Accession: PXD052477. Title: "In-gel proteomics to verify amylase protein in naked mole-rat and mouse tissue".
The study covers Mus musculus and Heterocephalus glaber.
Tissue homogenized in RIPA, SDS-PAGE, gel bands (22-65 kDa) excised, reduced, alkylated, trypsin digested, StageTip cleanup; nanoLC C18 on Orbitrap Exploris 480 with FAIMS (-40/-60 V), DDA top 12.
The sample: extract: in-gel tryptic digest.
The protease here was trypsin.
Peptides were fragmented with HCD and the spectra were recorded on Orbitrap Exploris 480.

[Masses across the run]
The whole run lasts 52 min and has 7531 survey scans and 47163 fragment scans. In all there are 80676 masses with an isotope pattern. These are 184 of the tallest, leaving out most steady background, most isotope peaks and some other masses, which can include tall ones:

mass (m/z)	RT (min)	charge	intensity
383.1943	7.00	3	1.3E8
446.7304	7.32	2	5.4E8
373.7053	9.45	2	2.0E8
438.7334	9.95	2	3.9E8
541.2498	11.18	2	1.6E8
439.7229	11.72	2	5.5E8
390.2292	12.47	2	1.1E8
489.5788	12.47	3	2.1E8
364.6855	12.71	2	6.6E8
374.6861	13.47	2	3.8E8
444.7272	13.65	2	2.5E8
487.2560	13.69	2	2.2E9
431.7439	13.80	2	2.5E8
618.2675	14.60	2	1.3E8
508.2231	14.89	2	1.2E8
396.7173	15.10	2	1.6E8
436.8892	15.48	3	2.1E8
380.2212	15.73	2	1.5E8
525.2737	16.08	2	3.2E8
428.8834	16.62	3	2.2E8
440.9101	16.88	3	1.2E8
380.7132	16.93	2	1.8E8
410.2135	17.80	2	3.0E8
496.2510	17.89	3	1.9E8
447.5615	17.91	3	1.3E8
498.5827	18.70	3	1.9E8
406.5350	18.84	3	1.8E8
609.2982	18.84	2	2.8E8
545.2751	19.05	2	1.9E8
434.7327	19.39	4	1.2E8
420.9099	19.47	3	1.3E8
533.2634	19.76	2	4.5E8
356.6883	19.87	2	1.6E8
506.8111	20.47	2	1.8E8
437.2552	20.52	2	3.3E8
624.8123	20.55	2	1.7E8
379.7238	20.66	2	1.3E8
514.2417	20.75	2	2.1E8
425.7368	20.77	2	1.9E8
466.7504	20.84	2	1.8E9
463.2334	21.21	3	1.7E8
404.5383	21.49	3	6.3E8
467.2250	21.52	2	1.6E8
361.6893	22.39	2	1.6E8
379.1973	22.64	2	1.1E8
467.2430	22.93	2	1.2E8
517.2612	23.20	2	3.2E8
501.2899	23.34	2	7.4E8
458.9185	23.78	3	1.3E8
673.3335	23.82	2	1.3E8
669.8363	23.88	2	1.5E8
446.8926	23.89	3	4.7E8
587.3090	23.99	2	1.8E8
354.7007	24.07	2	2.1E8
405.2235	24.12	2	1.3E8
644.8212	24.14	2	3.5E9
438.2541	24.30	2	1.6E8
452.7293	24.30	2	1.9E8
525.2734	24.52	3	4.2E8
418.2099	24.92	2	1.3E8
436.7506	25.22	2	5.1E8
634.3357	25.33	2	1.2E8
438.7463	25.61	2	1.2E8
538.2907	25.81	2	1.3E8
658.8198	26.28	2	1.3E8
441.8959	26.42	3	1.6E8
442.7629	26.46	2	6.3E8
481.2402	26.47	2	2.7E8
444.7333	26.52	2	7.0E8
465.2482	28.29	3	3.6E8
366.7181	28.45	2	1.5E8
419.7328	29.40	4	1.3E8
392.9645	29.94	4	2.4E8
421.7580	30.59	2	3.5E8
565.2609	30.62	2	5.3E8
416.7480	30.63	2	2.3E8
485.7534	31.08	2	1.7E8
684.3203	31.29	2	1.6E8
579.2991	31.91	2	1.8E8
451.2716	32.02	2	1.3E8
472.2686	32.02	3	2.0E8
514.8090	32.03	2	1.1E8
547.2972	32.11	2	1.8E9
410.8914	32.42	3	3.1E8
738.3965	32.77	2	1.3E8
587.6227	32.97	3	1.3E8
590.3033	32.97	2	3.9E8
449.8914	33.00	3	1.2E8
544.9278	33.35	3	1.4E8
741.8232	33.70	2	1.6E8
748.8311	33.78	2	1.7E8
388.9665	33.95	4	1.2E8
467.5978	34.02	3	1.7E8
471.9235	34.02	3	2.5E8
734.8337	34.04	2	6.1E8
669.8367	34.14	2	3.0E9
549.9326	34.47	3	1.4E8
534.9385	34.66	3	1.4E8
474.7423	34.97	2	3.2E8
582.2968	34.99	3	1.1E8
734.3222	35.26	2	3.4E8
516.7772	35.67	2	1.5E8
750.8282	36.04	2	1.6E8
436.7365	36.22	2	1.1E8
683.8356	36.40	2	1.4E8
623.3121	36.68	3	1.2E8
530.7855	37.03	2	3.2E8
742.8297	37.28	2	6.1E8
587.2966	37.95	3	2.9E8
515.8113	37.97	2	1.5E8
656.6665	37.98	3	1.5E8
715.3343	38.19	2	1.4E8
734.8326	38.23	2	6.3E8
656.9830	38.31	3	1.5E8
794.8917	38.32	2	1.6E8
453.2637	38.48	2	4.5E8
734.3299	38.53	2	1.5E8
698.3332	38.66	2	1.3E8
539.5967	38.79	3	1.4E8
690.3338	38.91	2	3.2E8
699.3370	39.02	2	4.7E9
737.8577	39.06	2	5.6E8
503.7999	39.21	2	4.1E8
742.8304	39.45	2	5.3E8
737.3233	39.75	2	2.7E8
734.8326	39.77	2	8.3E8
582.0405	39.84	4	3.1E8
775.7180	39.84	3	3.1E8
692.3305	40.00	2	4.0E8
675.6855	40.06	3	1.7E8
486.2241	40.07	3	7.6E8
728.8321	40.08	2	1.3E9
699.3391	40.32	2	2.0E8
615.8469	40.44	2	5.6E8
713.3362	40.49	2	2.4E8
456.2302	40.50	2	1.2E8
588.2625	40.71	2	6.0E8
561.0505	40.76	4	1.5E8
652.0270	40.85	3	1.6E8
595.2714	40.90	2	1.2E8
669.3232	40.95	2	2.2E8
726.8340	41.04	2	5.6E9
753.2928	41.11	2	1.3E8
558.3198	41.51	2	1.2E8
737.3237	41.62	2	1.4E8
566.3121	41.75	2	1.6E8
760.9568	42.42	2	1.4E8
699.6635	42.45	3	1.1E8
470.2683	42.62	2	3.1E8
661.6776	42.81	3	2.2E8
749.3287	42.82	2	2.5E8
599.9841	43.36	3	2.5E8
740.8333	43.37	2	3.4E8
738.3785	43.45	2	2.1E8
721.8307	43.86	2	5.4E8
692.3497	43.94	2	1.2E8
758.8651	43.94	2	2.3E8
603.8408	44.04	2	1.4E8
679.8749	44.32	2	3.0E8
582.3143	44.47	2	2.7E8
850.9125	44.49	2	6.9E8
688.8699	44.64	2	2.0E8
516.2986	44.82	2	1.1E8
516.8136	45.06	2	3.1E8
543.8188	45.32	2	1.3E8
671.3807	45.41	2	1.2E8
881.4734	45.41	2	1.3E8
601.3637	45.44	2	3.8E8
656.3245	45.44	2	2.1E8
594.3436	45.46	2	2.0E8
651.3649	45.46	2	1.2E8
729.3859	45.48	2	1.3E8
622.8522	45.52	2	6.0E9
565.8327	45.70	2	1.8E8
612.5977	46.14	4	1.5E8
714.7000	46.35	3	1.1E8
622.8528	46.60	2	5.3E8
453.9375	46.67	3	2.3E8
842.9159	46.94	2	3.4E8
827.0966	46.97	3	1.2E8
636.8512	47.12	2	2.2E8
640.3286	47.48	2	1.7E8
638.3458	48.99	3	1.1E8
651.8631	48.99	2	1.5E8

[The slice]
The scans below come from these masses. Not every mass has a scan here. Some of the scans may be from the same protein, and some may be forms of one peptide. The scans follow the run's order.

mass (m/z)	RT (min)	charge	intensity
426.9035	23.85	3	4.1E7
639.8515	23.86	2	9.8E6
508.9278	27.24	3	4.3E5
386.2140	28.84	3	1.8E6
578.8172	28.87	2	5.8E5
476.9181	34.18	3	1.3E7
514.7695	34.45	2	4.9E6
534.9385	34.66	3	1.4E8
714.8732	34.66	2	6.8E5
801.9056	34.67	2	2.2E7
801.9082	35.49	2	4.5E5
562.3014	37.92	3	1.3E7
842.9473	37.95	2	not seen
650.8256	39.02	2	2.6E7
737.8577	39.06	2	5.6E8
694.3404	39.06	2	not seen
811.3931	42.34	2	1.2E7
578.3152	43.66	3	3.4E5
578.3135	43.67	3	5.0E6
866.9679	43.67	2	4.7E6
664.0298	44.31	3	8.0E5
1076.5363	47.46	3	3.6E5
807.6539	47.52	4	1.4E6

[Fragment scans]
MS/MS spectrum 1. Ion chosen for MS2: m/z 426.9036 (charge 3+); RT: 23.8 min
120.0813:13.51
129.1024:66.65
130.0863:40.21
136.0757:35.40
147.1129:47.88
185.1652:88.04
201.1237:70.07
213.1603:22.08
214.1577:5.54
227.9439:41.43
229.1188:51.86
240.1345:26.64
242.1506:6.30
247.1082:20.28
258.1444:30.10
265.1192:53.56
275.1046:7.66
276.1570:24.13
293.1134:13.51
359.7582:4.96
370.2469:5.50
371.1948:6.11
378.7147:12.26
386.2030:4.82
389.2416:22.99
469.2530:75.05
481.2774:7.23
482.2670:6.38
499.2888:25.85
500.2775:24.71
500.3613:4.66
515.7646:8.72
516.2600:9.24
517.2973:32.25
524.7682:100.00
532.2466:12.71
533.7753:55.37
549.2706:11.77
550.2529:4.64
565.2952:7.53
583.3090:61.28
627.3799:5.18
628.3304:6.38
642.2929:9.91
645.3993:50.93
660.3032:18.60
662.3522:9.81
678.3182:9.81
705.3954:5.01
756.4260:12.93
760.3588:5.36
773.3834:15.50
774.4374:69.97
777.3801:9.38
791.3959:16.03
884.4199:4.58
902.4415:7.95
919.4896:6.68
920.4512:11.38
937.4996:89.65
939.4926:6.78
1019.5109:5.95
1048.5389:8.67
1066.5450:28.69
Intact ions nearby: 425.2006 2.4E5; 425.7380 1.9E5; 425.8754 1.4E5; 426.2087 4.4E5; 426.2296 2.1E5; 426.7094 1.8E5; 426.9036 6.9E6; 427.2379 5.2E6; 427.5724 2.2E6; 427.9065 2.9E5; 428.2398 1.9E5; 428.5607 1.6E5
Identified fragments: y(1) 147.1129, y(2) 276.1570, y(3) 389.2416, y(4) 517.2973, y(5) 645.3993, y(6) 774.4374, y(7) 937.4996, y(7)++ 469.2530, y(8) 1066.5450, y(8)++ 533.7753, y(9)++ 583.3090, b(2) 213.1603, y(1)-H2O 129.1024, y(1)-NH3 130.0863, y(2)-H2O 258.1444, y(4)-H2O 499.2888, y(4)-NH3 500.2775, y(5)-H2O 627.3799, y(6)-H2O 756.4260, y(6)-H2O++ 378.7147, y(7)-H2O 919.4896, y(8)-H2O 1048.5389, y(8)-H2O++ 524.7682, a(2) 185.1652, int. VE-CO 201.1237, int. QL-CO 214.1577, int. VE 229.1188, int. QL 242.1506, int. EY-CO 265.1192, int. EY-H2O 275.1046, int. EY 293.1134, int. KQL 370.2469, int. QLE 371.1948, int. EKQ 386.2030, int. YEKQ 549.2706, int. EYEK 550.2529, Imm-Y 136.0757
Possible sequences:
1) IVEYEKQLEK	99%

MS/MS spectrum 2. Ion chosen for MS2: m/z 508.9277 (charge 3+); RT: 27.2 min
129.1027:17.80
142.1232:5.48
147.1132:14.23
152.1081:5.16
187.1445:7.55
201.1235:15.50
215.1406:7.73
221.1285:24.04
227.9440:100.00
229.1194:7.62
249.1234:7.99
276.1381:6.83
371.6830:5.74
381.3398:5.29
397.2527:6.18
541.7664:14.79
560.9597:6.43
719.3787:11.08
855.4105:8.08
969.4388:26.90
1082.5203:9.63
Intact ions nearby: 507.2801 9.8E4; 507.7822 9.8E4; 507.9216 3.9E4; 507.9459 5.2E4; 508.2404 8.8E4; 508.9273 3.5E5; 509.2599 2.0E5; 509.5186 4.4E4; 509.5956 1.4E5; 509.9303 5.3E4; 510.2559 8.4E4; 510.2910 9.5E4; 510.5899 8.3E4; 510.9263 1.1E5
Identified fragments: y(1) 147.1132, y(7) 855.4105, y(8) 969.4388, y(9) 1082.5203, y(9)++ 541.7664, b(2) 215.1406, y(1)-H2O 129.1027, a(2) 187.1445
Possible sequences:
1) LTDIINNDHENVK	90%

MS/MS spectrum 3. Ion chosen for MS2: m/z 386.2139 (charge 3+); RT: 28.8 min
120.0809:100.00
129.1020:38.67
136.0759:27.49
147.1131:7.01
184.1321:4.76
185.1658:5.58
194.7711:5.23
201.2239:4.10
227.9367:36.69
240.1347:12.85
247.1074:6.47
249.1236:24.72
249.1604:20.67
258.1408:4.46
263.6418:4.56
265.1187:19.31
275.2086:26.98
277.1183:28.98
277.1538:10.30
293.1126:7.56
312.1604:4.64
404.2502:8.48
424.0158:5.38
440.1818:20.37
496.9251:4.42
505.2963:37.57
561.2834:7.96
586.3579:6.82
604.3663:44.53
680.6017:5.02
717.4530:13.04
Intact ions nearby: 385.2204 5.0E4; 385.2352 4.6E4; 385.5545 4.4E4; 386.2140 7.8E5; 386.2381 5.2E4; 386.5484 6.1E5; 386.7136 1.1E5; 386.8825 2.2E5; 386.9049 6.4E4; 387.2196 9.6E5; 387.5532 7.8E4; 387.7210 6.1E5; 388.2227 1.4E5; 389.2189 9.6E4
Identified fragments: y(1) 147.1131, y(2) 275.2086, y(3) 404.2502, y(4) 505.2963, y(5) 604.3663, y(6) 717.4530, b(2) 277.1183, b(3) 440.1818, y(1)-H2O 129.1020, y(5)-H2O 586.3579, a(2) 249.1236, int. YI-CO 249.1604, int. EY-CO 265.1187, int. YI 277.1538, int. EY 293.1126, Imm-F 120.0809, Imm-Y 136.0759
Possible sequences:
1) FEYIVTEKK	99%

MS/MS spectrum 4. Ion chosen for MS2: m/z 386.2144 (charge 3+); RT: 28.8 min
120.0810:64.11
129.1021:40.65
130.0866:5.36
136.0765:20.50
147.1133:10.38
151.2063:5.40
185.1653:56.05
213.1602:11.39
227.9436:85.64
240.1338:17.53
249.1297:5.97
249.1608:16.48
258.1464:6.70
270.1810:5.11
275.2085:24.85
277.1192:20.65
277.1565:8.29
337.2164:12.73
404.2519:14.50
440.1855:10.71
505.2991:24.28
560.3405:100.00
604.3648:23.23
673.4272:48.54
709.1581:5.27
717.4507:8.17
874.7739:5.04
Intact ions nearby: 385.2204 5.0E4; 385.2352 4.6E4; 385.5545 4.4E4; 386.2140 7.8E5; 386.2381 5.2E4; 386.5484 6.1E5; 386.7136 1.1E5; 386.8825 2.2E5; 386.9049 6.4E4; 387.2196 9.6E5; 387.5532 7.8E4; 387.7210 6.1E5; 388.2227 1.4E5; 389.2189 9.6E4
Same precursor as scan 3 and at about the same time. Recurring here: scan 3's b(2), b(3), y(1), y(2), y(3), y(4), y(5) and y(6).
Identified fragments: y(1) 147.1133, y(2) 275.2085, y(3) 404.2519, y(4) 505.2991, y(5) 604.3648, y(6) 717.4507, b(2) 277.1192, b(3) 440.1855, y(1)-H2O 129.1021, y(1)-NH3 130.0866, Imm-F 120.0810, Imm-Y 136.0765
Possible sequences:
1) FEYIVTEKK	99%

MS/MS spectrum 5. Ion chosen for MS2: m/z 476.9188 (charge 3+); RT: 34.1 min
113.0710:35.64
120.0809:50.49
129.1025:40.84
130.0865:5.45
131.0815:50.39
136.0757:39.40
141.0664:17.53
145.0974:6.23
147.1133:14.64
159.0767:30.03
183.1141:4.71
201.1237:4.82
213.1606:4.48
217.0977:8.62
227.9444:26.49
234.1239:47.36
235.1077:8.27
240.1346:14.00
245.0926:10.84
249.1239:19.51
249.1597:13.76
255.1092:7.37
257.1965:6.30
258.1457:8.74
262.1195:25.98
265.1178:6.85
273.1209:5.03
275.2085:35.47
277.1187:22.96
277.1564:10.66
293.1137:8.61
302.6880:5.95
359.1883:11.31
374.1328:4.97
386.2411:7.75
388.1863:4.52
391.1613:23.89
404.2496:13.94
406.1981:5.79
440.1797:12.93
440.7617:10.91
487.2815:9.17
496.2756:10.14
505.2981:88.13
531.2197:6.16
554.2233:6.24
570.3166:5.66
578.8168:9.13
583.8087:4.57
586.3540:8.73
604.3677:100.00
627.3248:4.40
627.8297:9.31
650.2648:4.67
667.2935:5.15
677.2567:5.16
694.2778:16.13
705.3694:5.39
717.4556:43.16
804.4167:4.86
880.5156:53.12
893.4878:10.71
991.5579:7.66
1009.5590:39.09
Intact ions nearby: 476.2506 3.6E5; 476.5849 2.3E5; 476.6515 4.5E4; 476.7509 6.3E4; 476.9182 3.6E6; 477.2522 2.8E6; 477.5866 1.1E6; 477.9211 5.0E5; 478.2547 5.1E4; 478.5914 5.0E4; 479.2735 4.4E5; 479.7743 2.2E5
Relative to scan 4, this peptide measures about 272.11 Da heavier. Shared peaks include that scan's y(1), y(2), y(3), y(4), y(5) and y(6).
Identified fragments: y(1) 147.1133, y(2) 275.2085, y(3) 404.2496, y(4) 505.2981, y(5) 604.3677, y(5)++ 302.6880, y(6) 717.4556, y(7) 880.5156, y(7)++ 440.7617, y(8) 1009.5590, y(9)++ 578.8168, b(2) 159.0767, b(3) 273.1209, y(1)-H2O 129.1025, y(1)-NH3 130.0865, y(2)-H2O 257.1965, y(3)-H2O 386.2411, y(5)-H2O 586.3540, y(8)-H2O++ 496.2756, y(10)-NH3++ 627.3248, b(2)-H2O 141.0664, b(3)-H2O 255.1092, b(5)-H2O 531.2197, a(2) 131.0815, int. VT-H2O 183.1141, int. VT 201.1237, int. IV 213.1606, int. NF-CO 234.1239, int. EK-H2O 240.1346, int. FE-CO 249.1239, int. YI-CO 249.1597, int. EK 258.1457, int. NF 262.1195, int. EY-CO 265.1178, int. FE 277.1187, int. YI 277.1564, int. EY 293.1137, int. EYI-H2O 388.1863, int. NFE 391.1613, int. EYI 406.1981, int. FEY 440.1797, int. NFEY 554.2233, Imm-F 120.0809, Imm-Y 136.0757
Possible sequences:
1) GTNFEYIVTEKK	99%

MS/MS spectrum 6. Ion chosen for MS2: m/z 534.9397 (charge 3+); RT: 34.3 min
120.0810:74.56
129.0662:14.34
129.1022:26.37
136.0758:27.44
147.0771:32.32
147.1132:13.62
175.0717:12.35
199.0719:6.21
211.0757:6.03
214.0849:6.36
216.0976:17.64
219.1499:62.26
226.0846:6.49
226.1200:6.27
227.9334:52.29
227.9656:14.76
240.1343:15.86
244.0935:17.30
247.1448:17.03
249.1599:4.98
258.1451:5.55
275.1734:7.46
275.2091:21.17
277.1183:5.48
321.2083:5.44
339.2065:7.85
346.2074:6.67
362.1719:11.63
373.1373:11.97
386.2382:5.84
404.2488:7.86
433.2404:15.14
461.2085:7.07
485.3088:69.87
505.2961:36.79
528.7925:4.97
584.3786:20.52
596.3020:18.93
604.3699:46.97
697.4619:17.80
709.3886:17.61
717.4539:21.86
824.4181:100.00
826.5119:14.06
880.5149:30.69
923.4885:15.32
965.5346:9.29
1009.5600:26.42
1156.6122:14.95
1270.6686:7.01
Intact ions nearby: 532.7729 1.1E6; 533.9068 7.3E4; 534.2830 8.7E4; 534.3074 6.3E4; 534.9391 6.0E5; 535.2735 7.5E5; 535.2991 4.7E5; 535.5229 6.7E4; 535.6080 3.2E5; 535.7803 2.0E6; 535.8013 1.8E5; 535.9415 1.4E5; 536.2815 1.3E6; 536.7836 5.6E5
Compared with scan 5, the neutral mass is about 174.06 Da heavier. Recurring here: that scan's y(1), y(2), y(3), y(4), y(5), y(6), y(7) and y(8).
Identified fragments: y(1) 147.1132, y(2) 275.2091, y(3) 404.2488, y(4) 505.2961, y(5) 604.3699, y(6) 717.4539, y(7) 880.5149, y(8) 1009.5600, y(9) 1156.6122, y(10) 1270.6686, b(2) 175.0717, y(1)-H2O 129.1022, y(3)-H2O 386.2382, b(3)-H2O 214.0849, a(2) 147.0771, Imm-F 120.0810, Imm-Y 136.0758
Possible sequences:
1) SSGTNFEYIVTEKK	99%

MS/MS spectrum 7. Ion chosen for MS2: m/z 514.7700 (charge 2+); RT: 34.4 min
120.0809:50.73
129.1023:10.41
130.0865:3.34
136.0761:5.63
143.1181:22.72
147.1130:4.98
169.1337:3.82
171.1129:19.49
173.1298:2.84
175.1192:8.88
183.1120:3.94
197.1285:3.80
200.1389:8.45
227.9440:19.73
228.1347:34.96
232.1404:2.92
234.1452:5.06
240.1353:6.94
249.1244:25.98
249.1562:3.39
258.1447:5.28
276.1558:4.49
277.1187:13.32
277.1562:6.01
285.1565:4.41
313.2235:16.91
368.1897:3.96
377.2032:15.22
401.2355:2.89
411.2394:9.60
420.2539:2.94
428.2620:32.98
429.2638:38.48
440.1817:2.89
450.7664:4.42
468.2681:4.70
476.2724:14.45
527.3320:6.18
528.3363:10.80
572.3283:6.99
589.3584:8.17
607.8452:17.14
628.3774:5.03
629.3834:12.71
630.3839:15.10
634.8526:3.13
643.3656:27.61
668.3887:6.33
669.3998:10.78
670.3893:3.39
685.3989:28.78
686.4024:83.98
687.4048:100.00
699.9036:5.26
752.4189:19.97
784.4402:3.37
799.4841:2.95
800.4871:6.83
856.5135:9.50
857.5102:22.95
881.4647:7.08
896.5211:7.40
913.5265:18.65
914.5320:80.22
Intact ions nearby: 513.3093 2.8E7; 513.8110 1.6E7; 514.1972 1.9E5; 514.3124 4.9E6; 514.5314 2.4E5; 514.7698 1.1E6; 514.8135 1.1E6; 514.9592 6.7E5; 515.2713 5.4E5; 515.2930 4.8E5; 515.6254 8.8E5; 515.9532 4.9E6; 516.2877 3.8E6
Relative to scan 3, the neutral mass is about 128.09 Da lighter. The peaks in common include that scan's b(2), b(3) and y(1). Shifted by that mass: that scan's y(3) to 276.1558 (y(2) here), y(4) to 377.2032 (y(3) here), y(5) to 476.2724 (y(4) here), y(6) to 589.3584 (y(5) here).
Identified fragments: y(1) 147.1130, y(2) 276.1558, y(3) 377.2032, y(4) 476.2724, y(5) 589.3584, y(6) 752.4189, y(7) 881.4647, b(2) 277.1187, b(3) 440.1817, y(1)-H2O 129.1023, y(1)-NH3 130.0865, y(2)-H2O 258.1447, y(5)-NH3 572.3283, a(2) 249.1244, Imm-F 120.0809, Imm-Y 136.0761
Possible sequences:
1) FEYIVTEK	98%

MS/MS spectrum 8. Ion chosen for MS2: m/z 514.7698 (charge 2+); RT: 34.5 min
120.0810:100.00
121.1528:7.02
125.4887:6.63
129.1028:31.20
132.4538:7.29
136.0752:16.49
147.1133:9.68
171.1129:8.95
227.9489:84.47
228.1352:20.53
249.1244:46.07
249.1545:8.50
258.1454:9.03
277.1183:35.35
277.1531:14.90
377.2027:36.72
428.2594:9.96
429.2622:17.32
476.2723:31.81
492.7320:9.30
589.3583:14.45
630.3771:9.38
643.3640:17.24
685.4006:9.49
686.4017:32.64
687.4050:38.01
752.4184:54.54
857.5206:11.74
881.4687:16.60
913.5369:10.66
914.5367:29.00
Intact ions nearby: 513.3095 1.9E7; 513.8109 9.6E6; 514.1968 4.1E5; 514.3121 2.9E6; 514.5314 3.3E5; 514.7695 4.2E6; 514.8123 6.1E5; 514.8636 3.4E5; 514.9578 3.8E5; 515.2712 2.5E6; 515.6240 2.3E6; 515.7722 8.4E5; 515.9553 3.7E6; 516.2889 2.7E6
Same precursor as scan 7 and at about the same time. Shared peaks include scan 7's b(2), y(1), y(3), y(4), y(5), y(6) and y(7).
Identified fragments: y(1) 147.1133, y(3) 377.2027, y(4) 476.2723, y(5) 589.3583, y(6) 752.4184, y(7) 881.4687, b(2) 277.1183, y(1)-H2O 129.1028, y(2)-H2O 258.1454, a(2) 249.1244, int. YI 277.1531, Imm-F 120.0810, Imm-Y 136.0752
Possible sequences:
1) FEYIVTEK	99%

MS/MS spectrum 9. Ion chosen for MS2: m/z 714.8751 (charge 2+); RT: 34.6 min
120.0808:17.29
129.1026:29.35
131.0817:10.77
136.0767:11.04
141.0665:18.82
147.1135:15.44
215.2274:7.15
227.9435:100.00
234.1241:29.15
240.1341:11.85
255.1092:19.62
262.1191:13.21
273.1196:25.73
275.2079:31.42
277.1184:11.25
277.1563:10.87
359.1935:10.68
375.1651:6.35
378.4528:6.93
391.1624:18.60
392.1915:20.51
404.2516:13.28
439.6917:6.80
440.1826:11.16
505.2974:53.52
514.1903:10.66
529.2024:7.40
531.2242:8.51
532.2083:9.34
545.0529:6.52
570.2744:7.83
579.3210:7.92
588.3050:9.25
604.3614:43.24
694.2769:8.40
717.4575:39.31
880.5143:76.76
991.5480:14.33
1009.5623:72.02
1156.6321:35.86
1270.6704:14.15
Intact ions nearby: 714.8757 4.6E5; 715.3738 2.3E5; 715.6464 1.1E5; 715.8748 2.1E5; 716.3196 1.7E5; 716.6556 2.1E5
The same neutral mass as scan 5, at another charge and at about the same time. Recurring here: that scan's y(1), y(2), y(3), y(4), y(5), y(6), y(7) and y(8).
Identified fragments: y(1) 147.1135, y(2) 275.2079, y(3) 404.2516, y(4) 505.2974, y(5) 604.3614, y(6) 717.4575, y(7) 880.5143, y(8) 1009.5623, y(9) 1156.6321, y(10) 1270.6704, b(3) 273.1196, y(1)-H2O 129.1026, y(8)-H2O 991.5480, b(2)-H2O 141.0665, b(3)-H2O 255.1092, b(5)-H2O 531.2242, b(5)-NH3 532.2083, b(6)-H2O 694.2769, a(2) 131.0817, int. NF-CO 234.1241, int. NF 262.1191, int. FE 277.1184, int. YI 277.1563, int. TEK 359.1935, int. NFE 391.1624, int. FEY 440.1826, Imm-F 120.0808, Imm-Y 136.0767
Possible sequences:
1) GTNFEYIVTEKK	99%

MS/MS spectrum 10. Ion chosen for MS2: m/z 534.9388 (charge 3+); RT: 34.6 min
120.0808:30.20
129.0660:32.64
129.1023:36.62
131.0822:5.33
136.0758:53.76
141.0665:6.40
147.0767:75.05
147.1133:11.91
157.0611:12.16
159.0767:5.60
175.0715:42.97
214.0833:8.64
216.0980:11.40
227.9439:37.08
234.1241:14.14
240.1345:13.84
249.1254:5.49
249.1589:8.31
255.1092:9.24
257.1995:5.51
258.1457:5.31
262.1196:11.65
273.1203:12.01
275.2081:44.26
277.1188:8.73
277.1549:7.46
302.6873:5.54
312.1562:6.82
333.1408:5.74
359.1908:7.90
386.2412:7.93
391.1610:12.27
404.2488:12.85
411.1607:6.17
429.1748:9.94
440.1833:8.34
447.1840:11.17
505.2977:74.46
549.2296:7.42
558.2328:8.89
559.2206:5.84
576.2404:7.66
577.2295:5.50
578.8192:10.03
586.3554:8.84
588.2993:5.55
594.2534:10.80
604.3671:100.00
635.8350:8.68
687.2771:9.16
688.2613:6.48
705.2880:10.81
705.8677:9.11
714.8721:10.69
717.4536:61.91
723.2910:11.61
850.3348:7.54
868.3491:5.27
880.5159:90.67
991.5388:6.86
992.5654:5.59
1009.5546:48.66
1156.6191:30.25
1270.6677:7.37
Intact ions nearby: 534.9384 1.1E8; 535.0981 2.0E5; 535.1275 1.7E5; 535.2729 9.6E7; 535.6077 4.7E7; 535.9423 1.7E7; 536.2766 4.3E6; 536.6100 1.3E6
The same precursor as scan 6 and at about the same time. Recurring here: that scan's y(3), y(4), y(5), y(6), y(7), y(8), y(9) and y(10).
Identified fragments: y(1) 147.1133, y(2) 275.2081, y(3) 404.2488, y(4) 505.2977, y(5) 604.3671, y(5)++ 302.6873, y(6) 717.4536, y(7) 880.5159, y(8) 1009.5546, y(9) 1156.6191, y(9)++ 578.8192, y(10) 1270.6677, y(10)++ 635.8350, y(12)++ 714.8721, b(2) 175.0715, b(4) 333.1408, b(5) 447.1840, b(6) 594.2534, b(7) 723.2910, y(1)-H2O 129.1023, y(2)-H2O 257.1995, y(3)-H2O 386.2412, y(5)-H2O 586.3554, y(8)-H2O 991.5388, y(12)-H2O++ 705.8677, b(2)-H2O 157.0611, b(3)-H2O 214.0833, b(5)-H2O 429.1748, b(6)-H2O 576.2404, b(6)-NH3 577.2295, b(7)-H2O 705.2880, b(8)-H2O 868.3491, a(2) 147.0767, int. GT-CO 131.0822, int. GT-H2O 141.0665, int. GT 159.0767, int. TN 216.0980, int. NF-CO 234.1241, int. EK-H2O 240.1345, int. FE-CO 249.1254, int. YI-CO 249.1589, int. GTN-H2O 255.1092, int. EK 258.1457, int. NF 262.1196, int. GTN 273.1203, int. FE 277.1188, int. YI 277.1549, int. TEK 359.1908, int. NFE 391.1610, int. FEY 440.1833, Imm-F 120.0808, Imm-Y 136.0758
Possible sequences:
1) SSGTNFEYIVTEKK	99%

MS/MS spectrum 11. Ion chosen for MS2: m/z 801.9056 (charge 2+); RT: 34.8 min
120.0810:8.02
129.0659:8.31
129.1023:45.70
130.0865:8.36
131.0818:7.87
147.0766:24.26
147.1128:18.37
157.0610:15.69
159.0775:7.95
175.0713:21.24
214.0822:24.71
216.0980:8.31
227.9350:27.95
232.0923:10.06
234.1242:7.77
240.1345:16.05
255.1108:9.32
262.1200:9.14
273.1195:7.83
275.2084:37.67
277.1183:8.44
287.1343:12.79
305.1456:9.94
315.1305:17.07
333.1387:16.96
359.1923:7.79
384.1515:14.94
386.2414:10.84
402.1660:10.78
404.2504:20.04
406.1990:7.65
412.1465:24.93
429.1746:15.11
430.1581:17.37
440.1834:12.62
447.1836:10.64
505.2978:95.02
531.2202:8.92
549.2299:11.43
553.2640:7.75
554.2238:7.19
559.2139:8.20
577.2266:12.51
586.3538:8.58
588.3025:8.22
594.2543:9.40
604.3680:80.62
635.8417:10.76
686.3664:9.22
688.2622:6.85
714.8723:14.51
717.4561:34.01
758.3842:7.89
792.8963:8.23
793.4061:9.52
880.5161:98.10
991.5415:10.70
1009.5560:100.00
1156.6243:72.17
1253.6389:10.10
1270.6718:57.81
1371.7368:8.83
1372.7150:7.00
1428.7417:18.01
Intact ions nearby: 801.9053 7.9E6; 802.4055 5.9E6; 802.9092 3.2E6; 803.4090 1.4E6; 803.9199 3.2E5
The same neutral mass as scan 6, at another charge. The peaks in common include scan 6's y(3), y(4), y(5), y(6), y(7), y(8), y(9) and y(10).
Identified fragments: y(1) 147.1128, y(2) 275.2084, y(3) 404.2504, y(4) 505.2978, y(5) 604.3680, y(6) 717.4561, y(7) 880.5161, y(8) 1009.5560, y(9) 1156.6243, y(10) 1270.6718, y(10)++ 635.8417, y(11)++ 686.3664, y(12) 1428.7417, y(12)++ 714.8723, y(13)++ 758.3842, b(2) 175.0713, b(3) 232.0923, b(4) 333.1387, b(5) 447.1836, b(6) 594.2543, y(1)-H2O 129.1023, y(1)-NH3 130.0865, y(3)-H2O 386.2414, y(5)-H2O 586.3538, y(8)-H2O 991.5415, y(10)-NH3 1253.6389, b(2)-H2O 157.0610, b(3)-H2O 214.0822, b(4)-H2O 315.1305, b(5)-H2O 429.1746, b(5)-NH3 430.1581, b(6)-NH3 577.2266, a(2) 147.0766, a(4) 305.1456, parent-H2O++ 792.8963, int. GT-CO 131.0818, int. GT 159.0775, int. TN 216.0980, int. NF-CO 234.1242, int. GTN-H2O 255.1108, int. NF 262.1200, int. GTN 273.1195, int. FE 277.1183, int. TEK 359.1923, int. EYI 406.1990, int. FEY 440.1834, int. FEYI 553.2640, int. NFEY 554.2238, Imm-F 120.0810
Possible sequences:
1) SSGTNFEYIVTEKK	99%

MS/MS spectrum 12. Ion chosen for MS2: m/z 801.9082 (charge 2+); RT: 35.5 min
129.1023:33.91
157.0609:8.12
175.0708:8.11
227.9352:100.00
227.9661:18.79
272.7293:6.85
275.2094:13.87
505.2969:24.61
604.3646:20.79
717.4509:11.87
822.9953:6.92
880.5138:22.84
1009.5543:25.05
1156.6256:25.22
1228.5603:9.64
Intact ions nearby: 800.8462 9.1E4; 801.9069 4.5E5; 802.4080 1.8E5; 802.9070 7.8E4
Same neutral mass as scan 6, in a different charge state. Shared peaks include scan 6's b(2), y(2), y(4), y(5), y(6), y(7), y(8) and y(9).
Identified fragments: y(2) 275.2094, y(4) 505.2969, y(5) 604.3646, y(6) 717.4509, y(7) 880.5138, y(8) 1009.5543, y(9) 1156.6256, b(2) 175.0708, y(1)-H2O 129.1023, b(2)-H2O 157.0609
Possible sequences:
1) SSGTNFEYIVTEKK	99%

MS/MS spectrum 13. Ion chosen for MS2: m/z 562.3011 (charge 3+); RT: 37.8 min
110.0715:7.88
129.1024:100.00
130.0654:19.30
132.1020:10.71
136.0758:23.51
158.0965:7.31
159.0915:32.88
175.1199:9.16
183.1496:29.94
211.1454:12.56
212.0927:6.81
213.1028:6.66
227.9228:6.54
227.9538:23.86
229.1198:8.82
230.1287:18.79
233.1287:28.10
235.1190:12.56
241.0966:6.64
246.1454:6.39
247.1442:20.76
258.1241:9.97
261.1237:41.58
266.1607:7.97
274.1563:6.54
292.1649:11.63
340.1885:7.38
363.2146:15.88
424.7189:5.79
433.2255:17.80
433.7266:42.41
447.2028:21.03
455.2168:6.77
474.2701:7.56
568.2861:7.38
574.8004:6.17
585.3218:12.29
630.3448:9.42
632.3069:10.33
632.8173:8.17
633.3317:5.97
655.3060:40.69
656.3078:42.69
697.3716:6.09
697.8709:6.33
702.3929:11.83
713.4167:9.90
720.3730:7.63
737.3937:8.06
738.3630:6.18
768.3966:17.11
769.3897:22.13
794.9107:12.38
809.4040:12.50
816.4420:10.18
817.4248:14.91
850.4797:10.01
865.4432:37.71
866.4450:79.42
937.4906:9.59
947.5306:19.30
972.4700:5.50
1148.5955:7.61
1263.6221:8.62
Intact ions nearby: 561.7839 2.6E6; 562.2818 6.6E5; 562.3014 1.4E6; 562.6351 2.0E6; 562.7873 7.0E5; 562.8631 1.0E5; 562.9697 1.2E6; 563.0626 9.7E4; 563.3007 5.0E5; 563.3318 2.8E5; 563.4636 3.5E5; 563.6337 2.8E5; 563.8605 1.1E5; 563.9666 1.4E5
Identified fragments: y(1) 132.1020, y(2) 246.1454, y(5) 585.3218, y(6) 713.4167, y(7) 850.4797, y(8) 947.5306, y(8)++ 474.2701, y(11)++ 697.3716, b(2) 292.1649, b(5) 738.3630, b(7) 972.4700, b(11)++ 720.3730, y(2)-NH3 229.1198, b(2)-H2O 274.1563, b(12)-H2O++ 768.3966, Imm-H 110.0715, Imm-Y 136.0758, Imm-W 159.0915, y(11)++ iso1 697.8709
Possible sequences:
1) KYPYWPHKPIENL	99%

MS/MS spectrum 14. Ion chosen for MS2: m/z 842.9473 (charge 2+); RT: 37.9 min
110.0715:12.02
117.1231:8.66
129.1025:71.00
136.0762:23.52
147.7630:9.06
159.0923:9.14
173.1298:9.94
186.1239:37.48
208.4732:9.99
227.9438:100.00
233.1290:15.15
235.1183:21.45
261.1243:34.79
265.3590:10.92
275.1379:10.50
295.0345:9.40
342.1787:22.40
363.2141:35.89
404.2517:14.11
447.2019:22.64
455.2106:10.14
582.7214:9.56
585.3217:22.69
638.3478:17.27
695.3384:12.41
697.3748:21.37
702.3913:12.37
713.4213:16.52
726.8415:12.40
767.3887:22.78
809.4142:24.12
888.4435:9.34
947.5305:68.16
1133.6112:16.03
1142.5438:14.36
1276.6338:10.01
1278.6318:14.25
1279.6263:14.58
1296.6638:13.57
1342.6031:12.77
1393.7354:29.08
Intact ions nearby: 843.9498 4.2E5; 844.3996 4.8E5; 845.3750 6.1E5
Same neutral mass as scan 13, at another charge and at about the same time. The peaks in common include scan 13's y(5), y(6), y(8) and y(11)++.
Identified fragments: y(5) 585.3217, y(6) 713.4213, y(8) 947.5305, y(9) 1133.6112, y(10) 1296.6638, y(11) 1393.7354, y(11)++ 697.3748, y(10)-NH3 1279.6263, b(2)-NH3 275.1379, int. PHK 363.2141, int. PYW 447.2019, int. PHKPIE 702.3913, int. PYWPHK 809.4142, Imm-H 110.0715, Imm-Y 136.0762, Imm-W 159.0923
Possible sequences:
1) KYPYWPHKPIENL	99%
Further peaks fit a co-eluting peptide: NVQAEEM[+15.9949]VEFSSGLK (2+), giving b(3) 342.1787, y(4) 404.2517, y(6) 638.3478, y(7) 767.3887, y(10) 1142.5438

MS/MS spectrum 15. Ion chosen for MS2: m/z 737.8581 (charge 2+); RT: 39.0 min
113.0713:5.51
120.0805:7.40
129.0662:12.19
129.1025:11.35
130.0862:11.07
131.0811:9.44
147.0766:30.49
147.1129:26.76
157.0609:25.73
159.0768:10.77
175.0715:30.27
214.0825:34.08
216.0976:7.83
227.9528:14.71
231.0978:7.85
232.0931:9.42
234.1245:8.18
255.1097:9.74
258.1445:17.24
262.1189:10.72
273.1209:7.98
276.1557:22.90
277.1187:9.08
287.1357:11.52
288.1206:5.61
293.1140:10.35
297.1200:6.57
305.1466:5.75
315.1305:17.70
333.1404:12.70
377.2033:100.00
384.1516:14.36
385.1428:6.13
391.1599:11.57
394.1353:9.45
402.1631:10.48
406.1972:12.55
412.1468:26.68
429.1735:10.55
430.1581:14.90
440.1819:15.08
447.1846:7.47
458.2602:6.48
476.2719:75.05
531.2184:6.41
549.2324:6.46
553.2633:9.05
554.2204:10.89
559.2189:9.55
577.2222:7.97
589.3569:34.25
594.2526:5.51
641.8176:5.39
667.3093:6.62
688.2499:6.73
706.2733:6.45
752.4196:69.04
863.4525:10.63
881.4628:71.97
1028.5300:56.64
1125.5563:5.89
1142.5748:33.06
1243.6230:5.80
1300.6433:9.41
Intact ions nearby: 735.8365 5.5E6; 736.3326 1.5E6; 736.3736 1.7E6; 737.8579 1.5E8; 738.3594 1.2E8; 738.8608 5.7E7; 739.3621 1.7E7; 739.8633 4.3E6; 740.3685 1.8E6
Compared with scan 10, the neutral mass is about 128.09 Da lighter. Recurring here: that scan's b(2), b(4), b(5), b(6) and y(1). Moved by the same mass: that scan's y(3) to 276.1557 (y(2) here), y(4) to 377.2033 (y(3) here), y(5) to 476.2719 (y(4) here), y(6) to 589.3569 (y(5) here), y(7) to 752.4196 (y(6) here).
Identified fragments: y(1) 147.1129, y(2) 276.1557, y(3) 377.2033, y(4) 476.2719, y(5) 589.3569, y(6) 752.4196, y(7) 881.4628, y(8) 1028.5300, y(9) 1142.5748, y(10) 1243.6230, y(11) 1300.6433, b(2) 175.0715, b(3) 232.0931, b(4) 333.1404, b(5) 447.1846, b(6) 594.2526, y(1)-H2O 129.1025, y(1)-NH3 130.0862, y(2)-H2O 258.1445, y(4)-H2O 458.2602, y(7)-H2O 863.4525, y(9)-NH3 1125.5563, y(11)-H2O++ 641.8176, b(2)-H2O 157.0609, b(3)-H2O 214.0825, b(4)-H2O 315.1305, b(5)-H2O 429.1735, b(5)-NH3 430.1581, b(6)-NH3 577.2222, b(7)-NH3 706.2733, a(2) 147.0766, a(4) 305.1466, int. GT-CO 131.0811, int. GT 159.0768, int. TN 216.0976, int. TE 231.0978, int. NF-CO 234.1245, int. GTN-H2O 255.1097, int. NF 262.1189, int. GTN 273.1209, int. FE 277.1187, int. EY 293.1140, int. NFE 391.1599, int. EYI 406.1972, int. FEY 440.1819, int. FEYI 553.2633, Imm-F 120.0805
Possible sequences:
1) SSGTNFEYIVTEK	99%

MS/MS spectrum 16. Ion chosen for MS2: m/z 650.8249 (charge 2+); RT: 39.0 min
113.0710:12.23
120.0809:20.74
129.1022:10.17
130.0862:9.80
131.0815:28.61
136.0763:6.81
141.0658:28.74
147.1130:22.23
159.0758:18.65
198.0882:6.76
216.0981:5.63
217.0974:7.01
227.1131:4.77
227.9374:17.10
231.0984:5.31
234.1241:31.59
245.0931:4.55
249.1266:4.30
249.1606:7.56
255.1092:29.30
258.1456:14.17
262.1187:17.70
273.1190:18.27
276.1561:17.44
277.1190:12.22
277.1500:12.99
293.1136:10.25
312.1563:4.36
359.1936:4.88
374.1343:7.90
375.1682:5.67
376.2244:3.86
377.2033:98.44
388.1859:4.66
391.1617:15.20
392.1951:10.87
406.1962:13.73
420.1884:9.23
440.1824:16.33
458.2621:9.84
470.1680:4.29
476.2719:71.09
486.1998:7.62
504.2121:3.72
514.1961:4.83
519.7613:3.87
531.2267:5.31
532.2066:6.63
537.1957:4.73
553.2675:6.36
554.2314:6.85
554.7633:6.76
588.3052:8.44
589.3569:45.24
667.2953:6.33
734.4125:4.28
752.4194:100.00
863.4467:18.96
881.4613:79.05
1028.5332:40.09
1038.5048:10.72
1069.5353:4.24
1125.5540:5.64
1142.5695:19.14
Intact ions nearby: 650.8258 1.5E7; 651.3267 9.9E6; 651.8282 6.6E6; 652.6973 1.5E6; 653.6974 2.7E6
Relative to scan 5, the neutral mass is about 128.10 Da lighter. Shared peaks include that scan's b(2), b(3) and y(1). Shifted by that mass: scan 5's y(3) to 276.1561 (y(2) here), y(4) to 377.2033 (y(3) here), y(5) to 476.2719 (y(4) here), y(6) to 589.3569 (y(5) here), y(7) to 752.4194 (y(6) here).
Identified fragments: y(1) 147.1130, y(2) 276.1561, y(3) 377.2033, y(4) 476.2719, y(5) 589.3569, y(6) 752.4194, y(7) 881.4613, y(8) 1028.5332, y(9) 1142.5695, b(2) 159.0758, b(3) 273.1190, b(4) 420.1884, y(1)-H2O 129.1022, y(1)-NH3 130.0862, y(2)-H2O 258.1456, y(3)-H2O 359.1936, y(4)-H2O 458.2621, y(6)-H2O 734.4125, y(7)-H2O 863.4467, y(9)-NH3 1125.5540, b(2)-H2O 141.0658, b(3)-H2O 255.1092, b(5)-NH3 532.2066, a(2) 131.0815, a(4) 392.1951, int. TN-H2O 198.0882, int. TN 216.0981, int. TE 231.0984, int. NF-CO 234.1241, int. NF 262.1187, int. FE 277.1190, int. EY 293.1136, int. YIV 376.2244, int. EYI-H2O 388.1859, int. NFE 391.1617, int. EYI 406.1962, int. FEY 440.1824, int. FEYI 553.2675, Imm-F 120.0809, Imm-Y 136.0763
Possible sequences:
1) GTNFEYIVTEK	99%

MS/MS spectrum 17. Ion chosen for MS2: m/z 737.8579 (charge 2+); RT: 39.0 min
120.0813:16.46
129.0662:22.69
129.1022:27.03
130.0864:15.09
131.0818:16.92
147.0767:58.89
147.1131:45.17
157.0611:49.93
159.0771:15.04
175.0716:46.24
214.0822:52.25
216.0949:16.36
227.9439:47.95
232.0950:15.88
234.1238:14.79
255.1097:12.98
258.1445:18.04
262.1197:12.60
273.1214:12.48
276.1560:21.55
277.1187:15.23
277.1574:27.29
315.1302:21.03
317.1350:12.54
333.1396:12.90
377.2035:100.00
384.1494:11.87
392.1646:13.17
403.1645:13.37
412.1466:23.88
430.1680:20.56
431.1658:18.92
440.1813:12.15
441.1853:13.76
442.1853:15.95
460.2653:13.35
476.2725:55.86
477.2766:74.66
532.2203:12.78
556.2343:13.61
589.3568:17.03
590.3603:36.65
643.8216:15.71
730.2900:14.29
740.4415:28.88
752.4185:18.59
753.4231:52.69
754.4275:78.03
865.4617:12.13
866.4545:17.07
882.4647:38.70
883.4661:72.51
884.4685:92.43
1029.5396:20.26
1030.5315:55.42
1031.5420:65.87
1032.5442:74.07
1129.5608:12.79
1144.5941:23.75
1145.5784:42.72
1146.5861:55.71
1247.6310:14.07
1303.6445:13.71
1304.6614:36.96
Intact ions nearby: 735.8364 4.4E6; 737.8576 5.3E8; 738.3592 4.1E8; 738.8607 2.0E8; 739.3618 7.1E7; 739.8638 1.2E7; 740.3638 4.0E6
Same precursor as scan 15 and at about the same time. Shared peaks include that scan's b(3), b(4), y(1), y(2), y(3), y(4), y(5) and y(6).
Identified fragments: y(1) 147.1131, y(2) 276.1560, y(3) 377.2035, y(4) 476.2725, y(5) 589.3568, y(6) 752.4185, b(2) 175.0716, b(3) 232.0950, b(4) 333.1396, y(1)-H2O 129.1022, y(1)-NH3 130.0864, y(2)-H2O 258.1445, b(2)-H2O 157.0611, b(3)-H2O 214.0822, b(4)-H2O 315.1302, a(2) 147.0767, int. GTN-H2O 255.1097, int. GTN 273.1214, int. FEY 440.1813, Imm-F 120.0813
Possible sequences:
1) SSGTNFEYIVTEK	99%

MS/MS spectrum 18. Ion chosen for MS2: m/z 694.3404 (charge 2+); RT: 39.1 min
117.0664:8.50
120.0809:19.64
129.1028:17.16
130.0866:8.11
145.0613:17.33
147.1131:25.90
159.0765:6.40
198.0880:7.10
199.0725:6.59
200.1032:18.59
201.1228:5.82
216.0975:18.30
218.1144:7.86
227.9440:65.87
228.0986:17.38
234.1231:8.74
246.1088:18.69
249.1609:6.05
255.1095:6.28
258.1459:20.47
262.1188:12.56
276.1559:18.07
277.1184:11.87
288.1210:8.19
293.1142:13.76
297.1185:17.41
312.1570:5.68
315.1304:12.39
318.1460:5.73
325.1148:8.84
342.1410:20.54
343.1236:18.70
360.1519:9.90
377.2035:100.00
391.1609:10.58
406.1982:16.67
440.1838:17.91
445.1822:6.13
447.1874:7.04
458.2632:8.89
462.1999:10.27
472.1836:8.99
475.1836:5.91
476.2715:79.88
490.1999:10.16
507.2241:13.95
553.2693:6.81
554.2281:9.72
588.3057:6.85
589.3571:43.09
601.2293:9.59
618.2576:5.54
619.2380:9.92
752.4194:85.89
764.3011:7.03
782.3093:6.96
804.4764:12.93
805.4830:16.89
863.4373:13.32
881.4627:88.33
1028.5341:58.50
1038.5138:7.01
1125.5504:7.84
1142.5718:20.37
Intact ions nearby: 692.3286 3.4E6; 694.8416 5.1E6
Compared with scan 16, this peptide measures about 87.03 Da heavier. Shared peaks include scan 16's y(2), y(3), y(4), y(5), y(6), y(7), y(8) and y(9). Moved by the same mass: scan 16's b(2) to 246.1088 (b(3) here), b(3) to 360.1519 (b(4) here), b(4) to 507.2241 (b(5) here).
Identified fragments: y(1) 147.1131, y(2) 276.1559, y(3) 377.2035, y(4) 476.2715, y(5) 589.3571, y(6) 752.4194, y(7) 881.4627, y(8) 1028.5341, y(9) 1142.5718, b(2) 145.0613, b(3) 246.1088, b(4) 360.1519, b(5) 507.2241, y(1)-H2O 129.1028, y(1)-NH3 130.0866, y(2)-H2O 258.1459, y(4)-H2O 458.2632, y(9)-NH3 1125.5504, b(3)-H2O 228.0986, b(4)-H2O 342.1410, b(4)-NH3 343.1236, b(6)-H2O 618.2576, b(6)-NH3 619.2380, a(2) 117.0664, a(3) 218.1144, int. GT 159.0765, int. TN-H2O 198.0880, int. VT 201.1228, int. TN 216.0975, int. NF-CO 234.1231, int. NF 262.1188, int. FE 277.1184, int. EY 293.1142, int. NFE 391.1609, int. EYI 406.1982, int. FEY 440.1838, int. FEYI 553.2693, int. NFEY 554.2281, Imm-F 120.0809
Possible sequences:
1) SGTNFEYIVTEK	99%

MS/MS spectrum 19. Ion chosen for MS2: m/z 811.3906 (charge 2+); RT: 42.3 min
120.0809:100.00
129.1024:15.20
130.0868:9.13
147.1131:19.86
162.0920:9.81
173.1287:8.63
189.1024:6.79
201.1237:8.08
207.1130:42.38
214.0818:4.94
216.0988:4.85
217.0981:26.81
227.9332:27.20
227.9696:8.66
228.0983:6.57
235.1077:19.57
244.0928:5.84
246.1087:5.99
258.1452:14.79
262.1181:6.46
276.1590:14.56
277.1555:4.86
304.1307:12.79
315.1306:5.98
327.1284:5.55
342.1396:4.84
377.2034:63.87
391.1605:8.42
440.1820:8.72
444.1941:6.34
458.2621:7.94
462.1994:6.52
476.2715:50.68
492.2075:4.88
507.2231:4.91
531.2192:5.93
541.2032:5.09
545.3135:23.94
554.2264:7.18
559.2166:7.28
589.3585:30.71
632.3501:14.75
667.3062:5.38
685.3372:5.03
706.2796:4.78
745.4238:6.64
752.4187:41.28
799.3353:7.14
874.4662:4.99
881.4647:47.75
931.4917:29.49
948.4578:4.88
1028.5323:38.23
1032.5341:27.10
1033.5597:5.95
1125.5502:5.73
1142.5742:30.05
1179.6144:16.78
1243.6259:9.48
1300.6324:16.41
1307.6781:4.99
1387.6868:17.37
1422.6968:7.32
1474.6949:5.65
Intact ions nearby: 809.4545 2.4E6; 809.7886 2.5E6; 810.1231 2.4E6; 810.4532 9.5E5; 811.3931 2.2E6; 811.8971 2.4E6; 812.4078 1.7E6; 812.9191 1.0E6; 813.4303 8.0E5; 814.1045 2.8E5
Compared with scan 15, the neutral mass is about 147.06 Da heavier. Recurring here: that scan's y(4), y(5), y(6), y(7), y(8), y(9), y(10) and y(11).
Identified fragments: y(1) 147.1131, y(2) 276.1590, y(3) 377.2034, y(4) 476.2715, y(5) 589.3585, y(6) 752.4187, y(7) 881.4647, y(8) 1028.5323, y(9) 1142.5742, y(10) 1243.6259, y(11) 1300.6324, y(12) 1387.6868, y(13) 1474.6949, b(2) 235.1077, y(1)-H2O 129.1024, y(1)-NH3 130.0868, y(2)-H2O 258.1452, y(4)-H2O 458.2621, y(9)-NH3 1125.5502, y(12)-H2O++ 685.3372, b(2)-H2O 217.0981, b(3)-H2O 304.1307, b(5)-H2O 462.1994, a(2) 207.1130, int. VT-CO 173.1287, int. VT 201.1237, int. TN 216.0988, int. SGT-H2O 228.0983, int. SGT 246.1087, int. NF 262.1181, int. YI 277.1555, int. NFE 391.1605, int. FEY 440.1820, int. TNFE 492.2075, int. NFEY 554.2264, Imm-F 120.0809
Possible sequences:
1) FSSGTNFEYIVTEK	99%

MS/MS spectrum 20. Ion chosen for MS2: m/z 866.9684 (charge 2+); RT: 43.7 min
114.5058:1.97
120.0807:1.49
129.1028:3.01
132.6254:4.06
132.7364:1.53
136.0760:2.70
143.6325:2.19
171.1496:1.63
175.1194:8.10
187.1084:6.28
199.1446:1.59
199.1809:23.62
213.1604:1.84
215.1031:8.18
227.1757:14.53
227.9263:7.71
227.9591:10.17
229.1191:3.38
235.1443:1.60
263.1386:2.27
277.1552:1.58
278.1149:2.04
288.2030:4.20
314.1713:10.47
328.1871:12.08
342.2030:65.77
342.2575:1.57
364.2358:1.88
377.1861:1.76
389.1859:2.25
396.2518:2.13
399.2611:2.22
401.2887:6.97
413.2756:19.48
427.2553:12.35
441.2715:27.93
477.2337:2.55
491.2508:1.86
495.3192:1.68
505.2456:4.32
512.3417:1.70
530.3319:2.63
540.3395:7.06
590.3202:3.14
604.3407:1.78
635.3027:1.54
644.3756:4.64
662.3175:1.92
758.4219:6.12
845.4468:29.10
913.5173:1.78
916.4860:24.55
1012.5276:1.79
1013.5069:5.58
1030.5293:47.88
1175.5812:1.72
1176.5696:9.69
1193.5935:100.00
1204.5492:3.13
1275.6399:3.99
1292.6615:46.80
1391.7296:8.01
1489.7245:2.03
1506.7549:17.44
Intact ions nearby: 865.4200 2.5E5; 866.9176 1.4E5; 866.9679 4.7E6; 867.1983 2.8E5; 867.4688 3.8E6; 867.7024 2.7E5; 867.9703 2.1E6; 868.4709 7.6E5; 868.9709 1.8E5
Identified fragments: y(1) 175.1194, y(2) 288.2030, y(3) 401.2887, y(4) 530.3319, y(5) 644.3756, y(6) 758.4219, y(7) 845.4468, y(8) 916.4860, y(9) 1030.5293, y(10) 1193.5935, y(11) 1292.6615, y(12) 1391.7296, y(13) 1506.7549, b(2) 227.1757, b(3) 342.2030, b(4) 441.2715, b(5) 540.3395, y(9)-H2O 1012.5276, y(9)-NH3 1013.5069, y(10)-H2O 1175.5812, y(10)-NH3 1176.5696, y(11)-NH3 1275.6399, y(13)-NH3 1489.7245, a(2) 199.1809, a(4) 413.2756, a(5) 512.3417, int. VV-CO 171.1496, int. DV-CO 187.1084, int. VV 199.1446, int. DV 215.1031, int. ID 229.1191, int. VY-CO 235.1443, int. VY 263.1386, int. YN 278.1149, int. DVV 314.1713, int. IDV 328.1871, int. IDVV 427.2553, int. DVVY 477.2337, Imm-Y 136.0760
Possible sequences:
1) IIDVVYNASNNELIR	99%

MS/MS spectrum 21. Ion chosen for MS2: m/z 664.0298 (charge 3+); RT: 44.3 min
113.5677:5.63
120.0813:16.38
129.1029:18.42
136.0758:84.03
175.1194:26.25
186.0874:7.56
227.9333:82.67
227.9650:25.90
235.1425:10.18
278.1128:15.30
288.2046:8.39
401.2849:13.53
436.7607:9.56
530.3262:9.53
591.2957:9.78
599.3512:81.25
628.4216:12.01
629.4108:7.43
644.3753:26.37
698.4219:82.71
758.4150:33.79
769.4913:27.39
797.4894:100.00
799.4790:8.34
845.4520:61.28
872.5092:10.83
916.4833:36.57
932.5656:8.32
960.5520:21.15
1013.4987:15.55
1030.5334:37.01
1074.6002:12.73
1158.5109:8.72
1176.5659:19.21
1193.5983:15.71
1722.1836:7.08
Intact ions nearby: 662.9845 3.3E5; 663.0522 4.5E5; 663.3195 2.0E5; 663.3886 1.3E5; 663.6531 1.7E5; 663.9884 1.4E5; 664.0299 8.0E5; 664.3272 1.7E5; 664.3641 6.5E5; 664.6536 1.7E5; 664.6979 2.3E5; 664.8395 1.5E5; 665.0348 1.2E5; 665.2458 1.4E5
Relative to scan 20, this peptide measures about 257.15 Da heavier. Recurring here: that scan's y(3), y(4), y(5), y(6), y(7), y(8), y(9) and y(10). Moved by the same mass: scan 20's b(3) to 599.3512 (b(5) here), b(4) to 698.4219 (b(6) here), b(5) to 797.4894 (b(7) here).
Identified fragments: y(1) 175.1194, y(2) 288.2046, y(3) 401.2849, y(4) 530.3262, y(5) 644.3753, y(6) 758.4150, y(7) 845.4520, y(8) 916.4833, y(9) 1030.5334, y(10) 1193.5983, b(5) 599.3512, b(6) 698.4219, b(7) 797.4894, b(8) 960.5520, b(9) 1074.6002, y(9)-NH3 1013.4987, y(10)-NH3 1176.5659, a(7) 769.4913, int. NA 186.0874, int. YN 278.1128, Imm-Y 136.0758
Possible sequences:
1) TRIIDVVYNASNNELIR	99%

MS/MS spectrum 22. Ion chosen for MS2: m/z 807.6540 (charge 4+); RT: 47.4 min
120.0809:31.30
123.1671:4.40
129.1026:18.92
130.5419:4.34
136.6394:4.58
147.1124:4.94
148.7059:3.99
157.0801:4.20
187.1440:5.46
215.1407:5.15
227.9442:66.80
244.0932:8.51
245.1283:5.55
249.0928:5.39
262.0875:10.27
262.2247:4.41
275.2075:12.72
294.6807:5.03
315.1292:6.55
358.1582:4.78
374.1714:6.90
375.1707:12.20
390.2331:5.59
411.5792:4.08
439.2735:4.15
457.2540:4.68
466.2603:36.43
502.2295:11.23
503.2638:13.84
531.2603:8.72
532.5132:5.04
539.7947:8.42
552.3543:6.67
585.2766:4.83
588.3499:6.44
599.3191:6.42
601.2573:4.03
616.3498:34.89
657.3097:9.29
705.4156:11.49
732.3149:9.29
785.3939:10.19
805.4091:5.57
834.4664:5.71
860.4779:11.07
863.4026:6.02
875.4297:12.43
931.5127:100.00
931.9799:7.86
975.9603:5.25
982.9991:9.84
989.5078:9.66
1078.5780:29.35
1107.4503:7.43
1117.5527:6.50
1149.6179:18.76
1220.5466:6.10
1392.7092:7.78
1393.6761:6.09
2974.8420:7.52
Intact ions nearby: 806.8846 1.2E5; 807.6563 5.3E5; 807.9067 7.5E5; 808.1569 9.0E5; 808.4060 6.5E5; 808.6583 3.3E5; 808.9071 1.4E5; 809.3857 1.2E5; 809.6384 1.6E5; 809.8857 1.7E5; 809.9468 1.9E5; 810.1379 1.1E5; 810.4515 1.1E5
Identified fragments: y(1) 147.1124, y(2) 275.2075, y(3) 390.2331, y(6) 705.4156, y(7) 834.4664, y(8) 931.5127, y(8)++ 466.2603, y(9) 1078.5780, y(9)++ 539.7947, y(10) 1149.6179, y(12) 1392.7092, y(15)++ 875.4297, y(16)++ 931.9799, b(4) 503.2638, b(5) 616.3498, b(7) 860.4779, b(8) 989.5078, b(9) 1117.5527, y(1)-H2O 129.1026, y(8)-H2O++ 457.2540, b(5)-CH4SO 552.3543, b(5)-NH3 599.3191, int. TI-CO 187.1440, int. TI 215.1407, int. NE 244.0932, int. PF 245.1283, int. M[+15.9949]T 249.0928, int. NM[+15.9949] 262.0875, int. NEA 315.1292, int. PFE 374.1714, int. NM[+15.9949]I 375.1707, int. PFEQ 502.2295, int. PETTLD 657.3097, Imm-F 120.0809
Possible sequences:
1) IKNM[+15.9949]IPFEQM[+15.9949]TIEDLNEAFPETTLDKK	99%

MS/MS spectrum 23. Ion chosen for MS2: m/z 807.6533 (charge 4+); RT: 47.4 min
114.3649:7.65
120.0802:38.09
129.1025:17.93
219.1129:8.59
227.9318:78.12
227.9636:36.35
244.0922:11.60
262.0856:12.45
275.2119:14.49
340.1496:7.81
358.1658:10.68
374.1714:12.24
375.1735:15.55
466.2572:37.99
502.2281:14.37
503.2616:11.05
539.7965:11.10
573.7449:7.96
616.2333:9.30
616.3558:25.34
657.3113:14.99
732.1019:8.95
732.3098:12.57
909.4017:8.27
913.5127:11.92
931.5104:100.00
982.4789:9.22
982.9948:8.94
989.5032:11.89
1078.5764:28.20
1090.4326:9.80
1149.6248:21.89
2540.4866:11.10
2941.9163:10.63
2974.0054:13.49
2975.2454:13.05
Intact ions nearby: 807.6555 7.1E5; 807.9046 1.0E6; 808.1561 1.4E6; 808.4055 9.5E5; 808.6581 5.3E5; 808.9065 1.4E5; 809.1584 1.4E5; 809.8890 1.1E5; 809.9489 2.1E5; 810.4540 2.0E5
Same precursor as scan 22 and at about the same time. Recurring here: that scan's b(5), b(8), y(2), y(8), y(8)++, y(9), y(9)++ and y(10).
Identified fragments: y(2) 275.2119, y(8) 931.5104, y(8)++ 466.2572, y(9) 1078.5764, y(9)++ 539.7965, y(10) 1149.6248, y(17)++ 982.4789, b(4) 503.2616, b(5) 616.3558, b(8) 989.5032, y(1)-H2O 129.1025, y(8)-H2O 913.5127, int. AF 219.1129, int. NE 244.0922, int. NM[+15.9949] 262.0856, int. PFE 374.1714, int. PFEQ 502.2281, int. PETTLD 657.3113, Imm-F 120.0802
Possible sequences:
1) IKNM[+15.9949]IPFEQM[+15.9949]TIEDLNEAFPETTLDKK	90%

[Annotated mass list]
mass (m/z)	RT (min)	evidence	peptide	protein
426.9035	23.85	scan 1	IVEYEKQLEK	ATP5H
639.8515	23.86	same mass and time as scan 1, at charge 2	IVEYEKQLEK	ATP5H
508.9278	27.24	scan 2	LTDIINNDHENVK	Gpd1l
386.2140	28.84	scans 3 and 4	FEYIVTEKK	ECHS1
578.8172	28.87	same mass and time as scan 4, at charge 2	FEYIVTEKK	ECHS1
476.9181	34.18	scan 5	GTNFEYIVTEKK	ECHS1
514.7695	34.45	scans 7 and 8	FEYIVTEK	ECHS1
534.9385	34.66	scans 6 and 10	SSGTNFEYIVTEKK	ECHS1
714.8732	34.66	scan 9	GTNFEYIVTEKK	ECHS1
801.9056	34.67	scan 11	SSGTNFEYIVTEKK	ECHS1
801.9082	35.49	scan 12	SSGTNFEYIVTEKK	ECHS1
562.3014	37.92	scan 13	KYPYWPHKPIENL	ATP5H
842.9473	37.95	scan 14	KYPYWPHKPIENL	ATP5H
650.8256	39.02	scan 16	GTNFEYIVTEK	ECHS1
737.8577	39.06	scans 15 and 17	SSGTNFEYIVTEK	ECHS1
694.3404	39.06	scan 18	SGTNFEYIVTEK	ECHS1
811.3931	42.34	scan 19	FSSGTNFEYIVTEK	ECHS1
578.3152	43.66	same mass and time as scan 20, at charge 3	IIDVVYNASNNELIR	Rps8
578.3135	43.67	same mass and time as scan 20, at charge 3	IIDVVYNASNNELIR	Rps8
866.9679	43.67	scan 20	IIDVVYNASNNELIR	Rps8
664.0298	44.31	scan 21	TRIIDVVYNASNNELIR	Rps8
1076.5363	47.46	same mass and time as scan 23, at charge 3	IKNM[+15.9949]IPFEQM[+15.9949]TIEDLNEAFPETTLDKK	ATP5H
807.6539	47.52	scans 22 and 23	IKNM[+15.9949]IPFEQM[+15.9949]TIEDLNEAFPETTLDKK	ATP5H

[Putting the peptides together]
- Scans 1, 13, 14, 22 and 23: 3 peptides of ATP synthase peripheral stalk subunit d, mitochondrial (ATP5H, G5BND2, Heterocephalus glaber). These scans cover residues 112-161 of its 161 residues.
- Scans 3, 4, 5, 6, 7, 8, 9, 10, 11, 12, 15, 16, 17, 18 and 19: 8 peptides of Enoyl-CoA hydratase, mitochondrial (ECHS1, A0A0P6IX54, Heterocephalus glaber). These scans cover residues 27-41 of its 290 residues.
- Scans 20 and 21: 2 peptides of 40S ribosomal protein S8 (Rps8, G5ARV4, Heterocephalus glaber). These scans cover residues 76-92 of its 208 residues.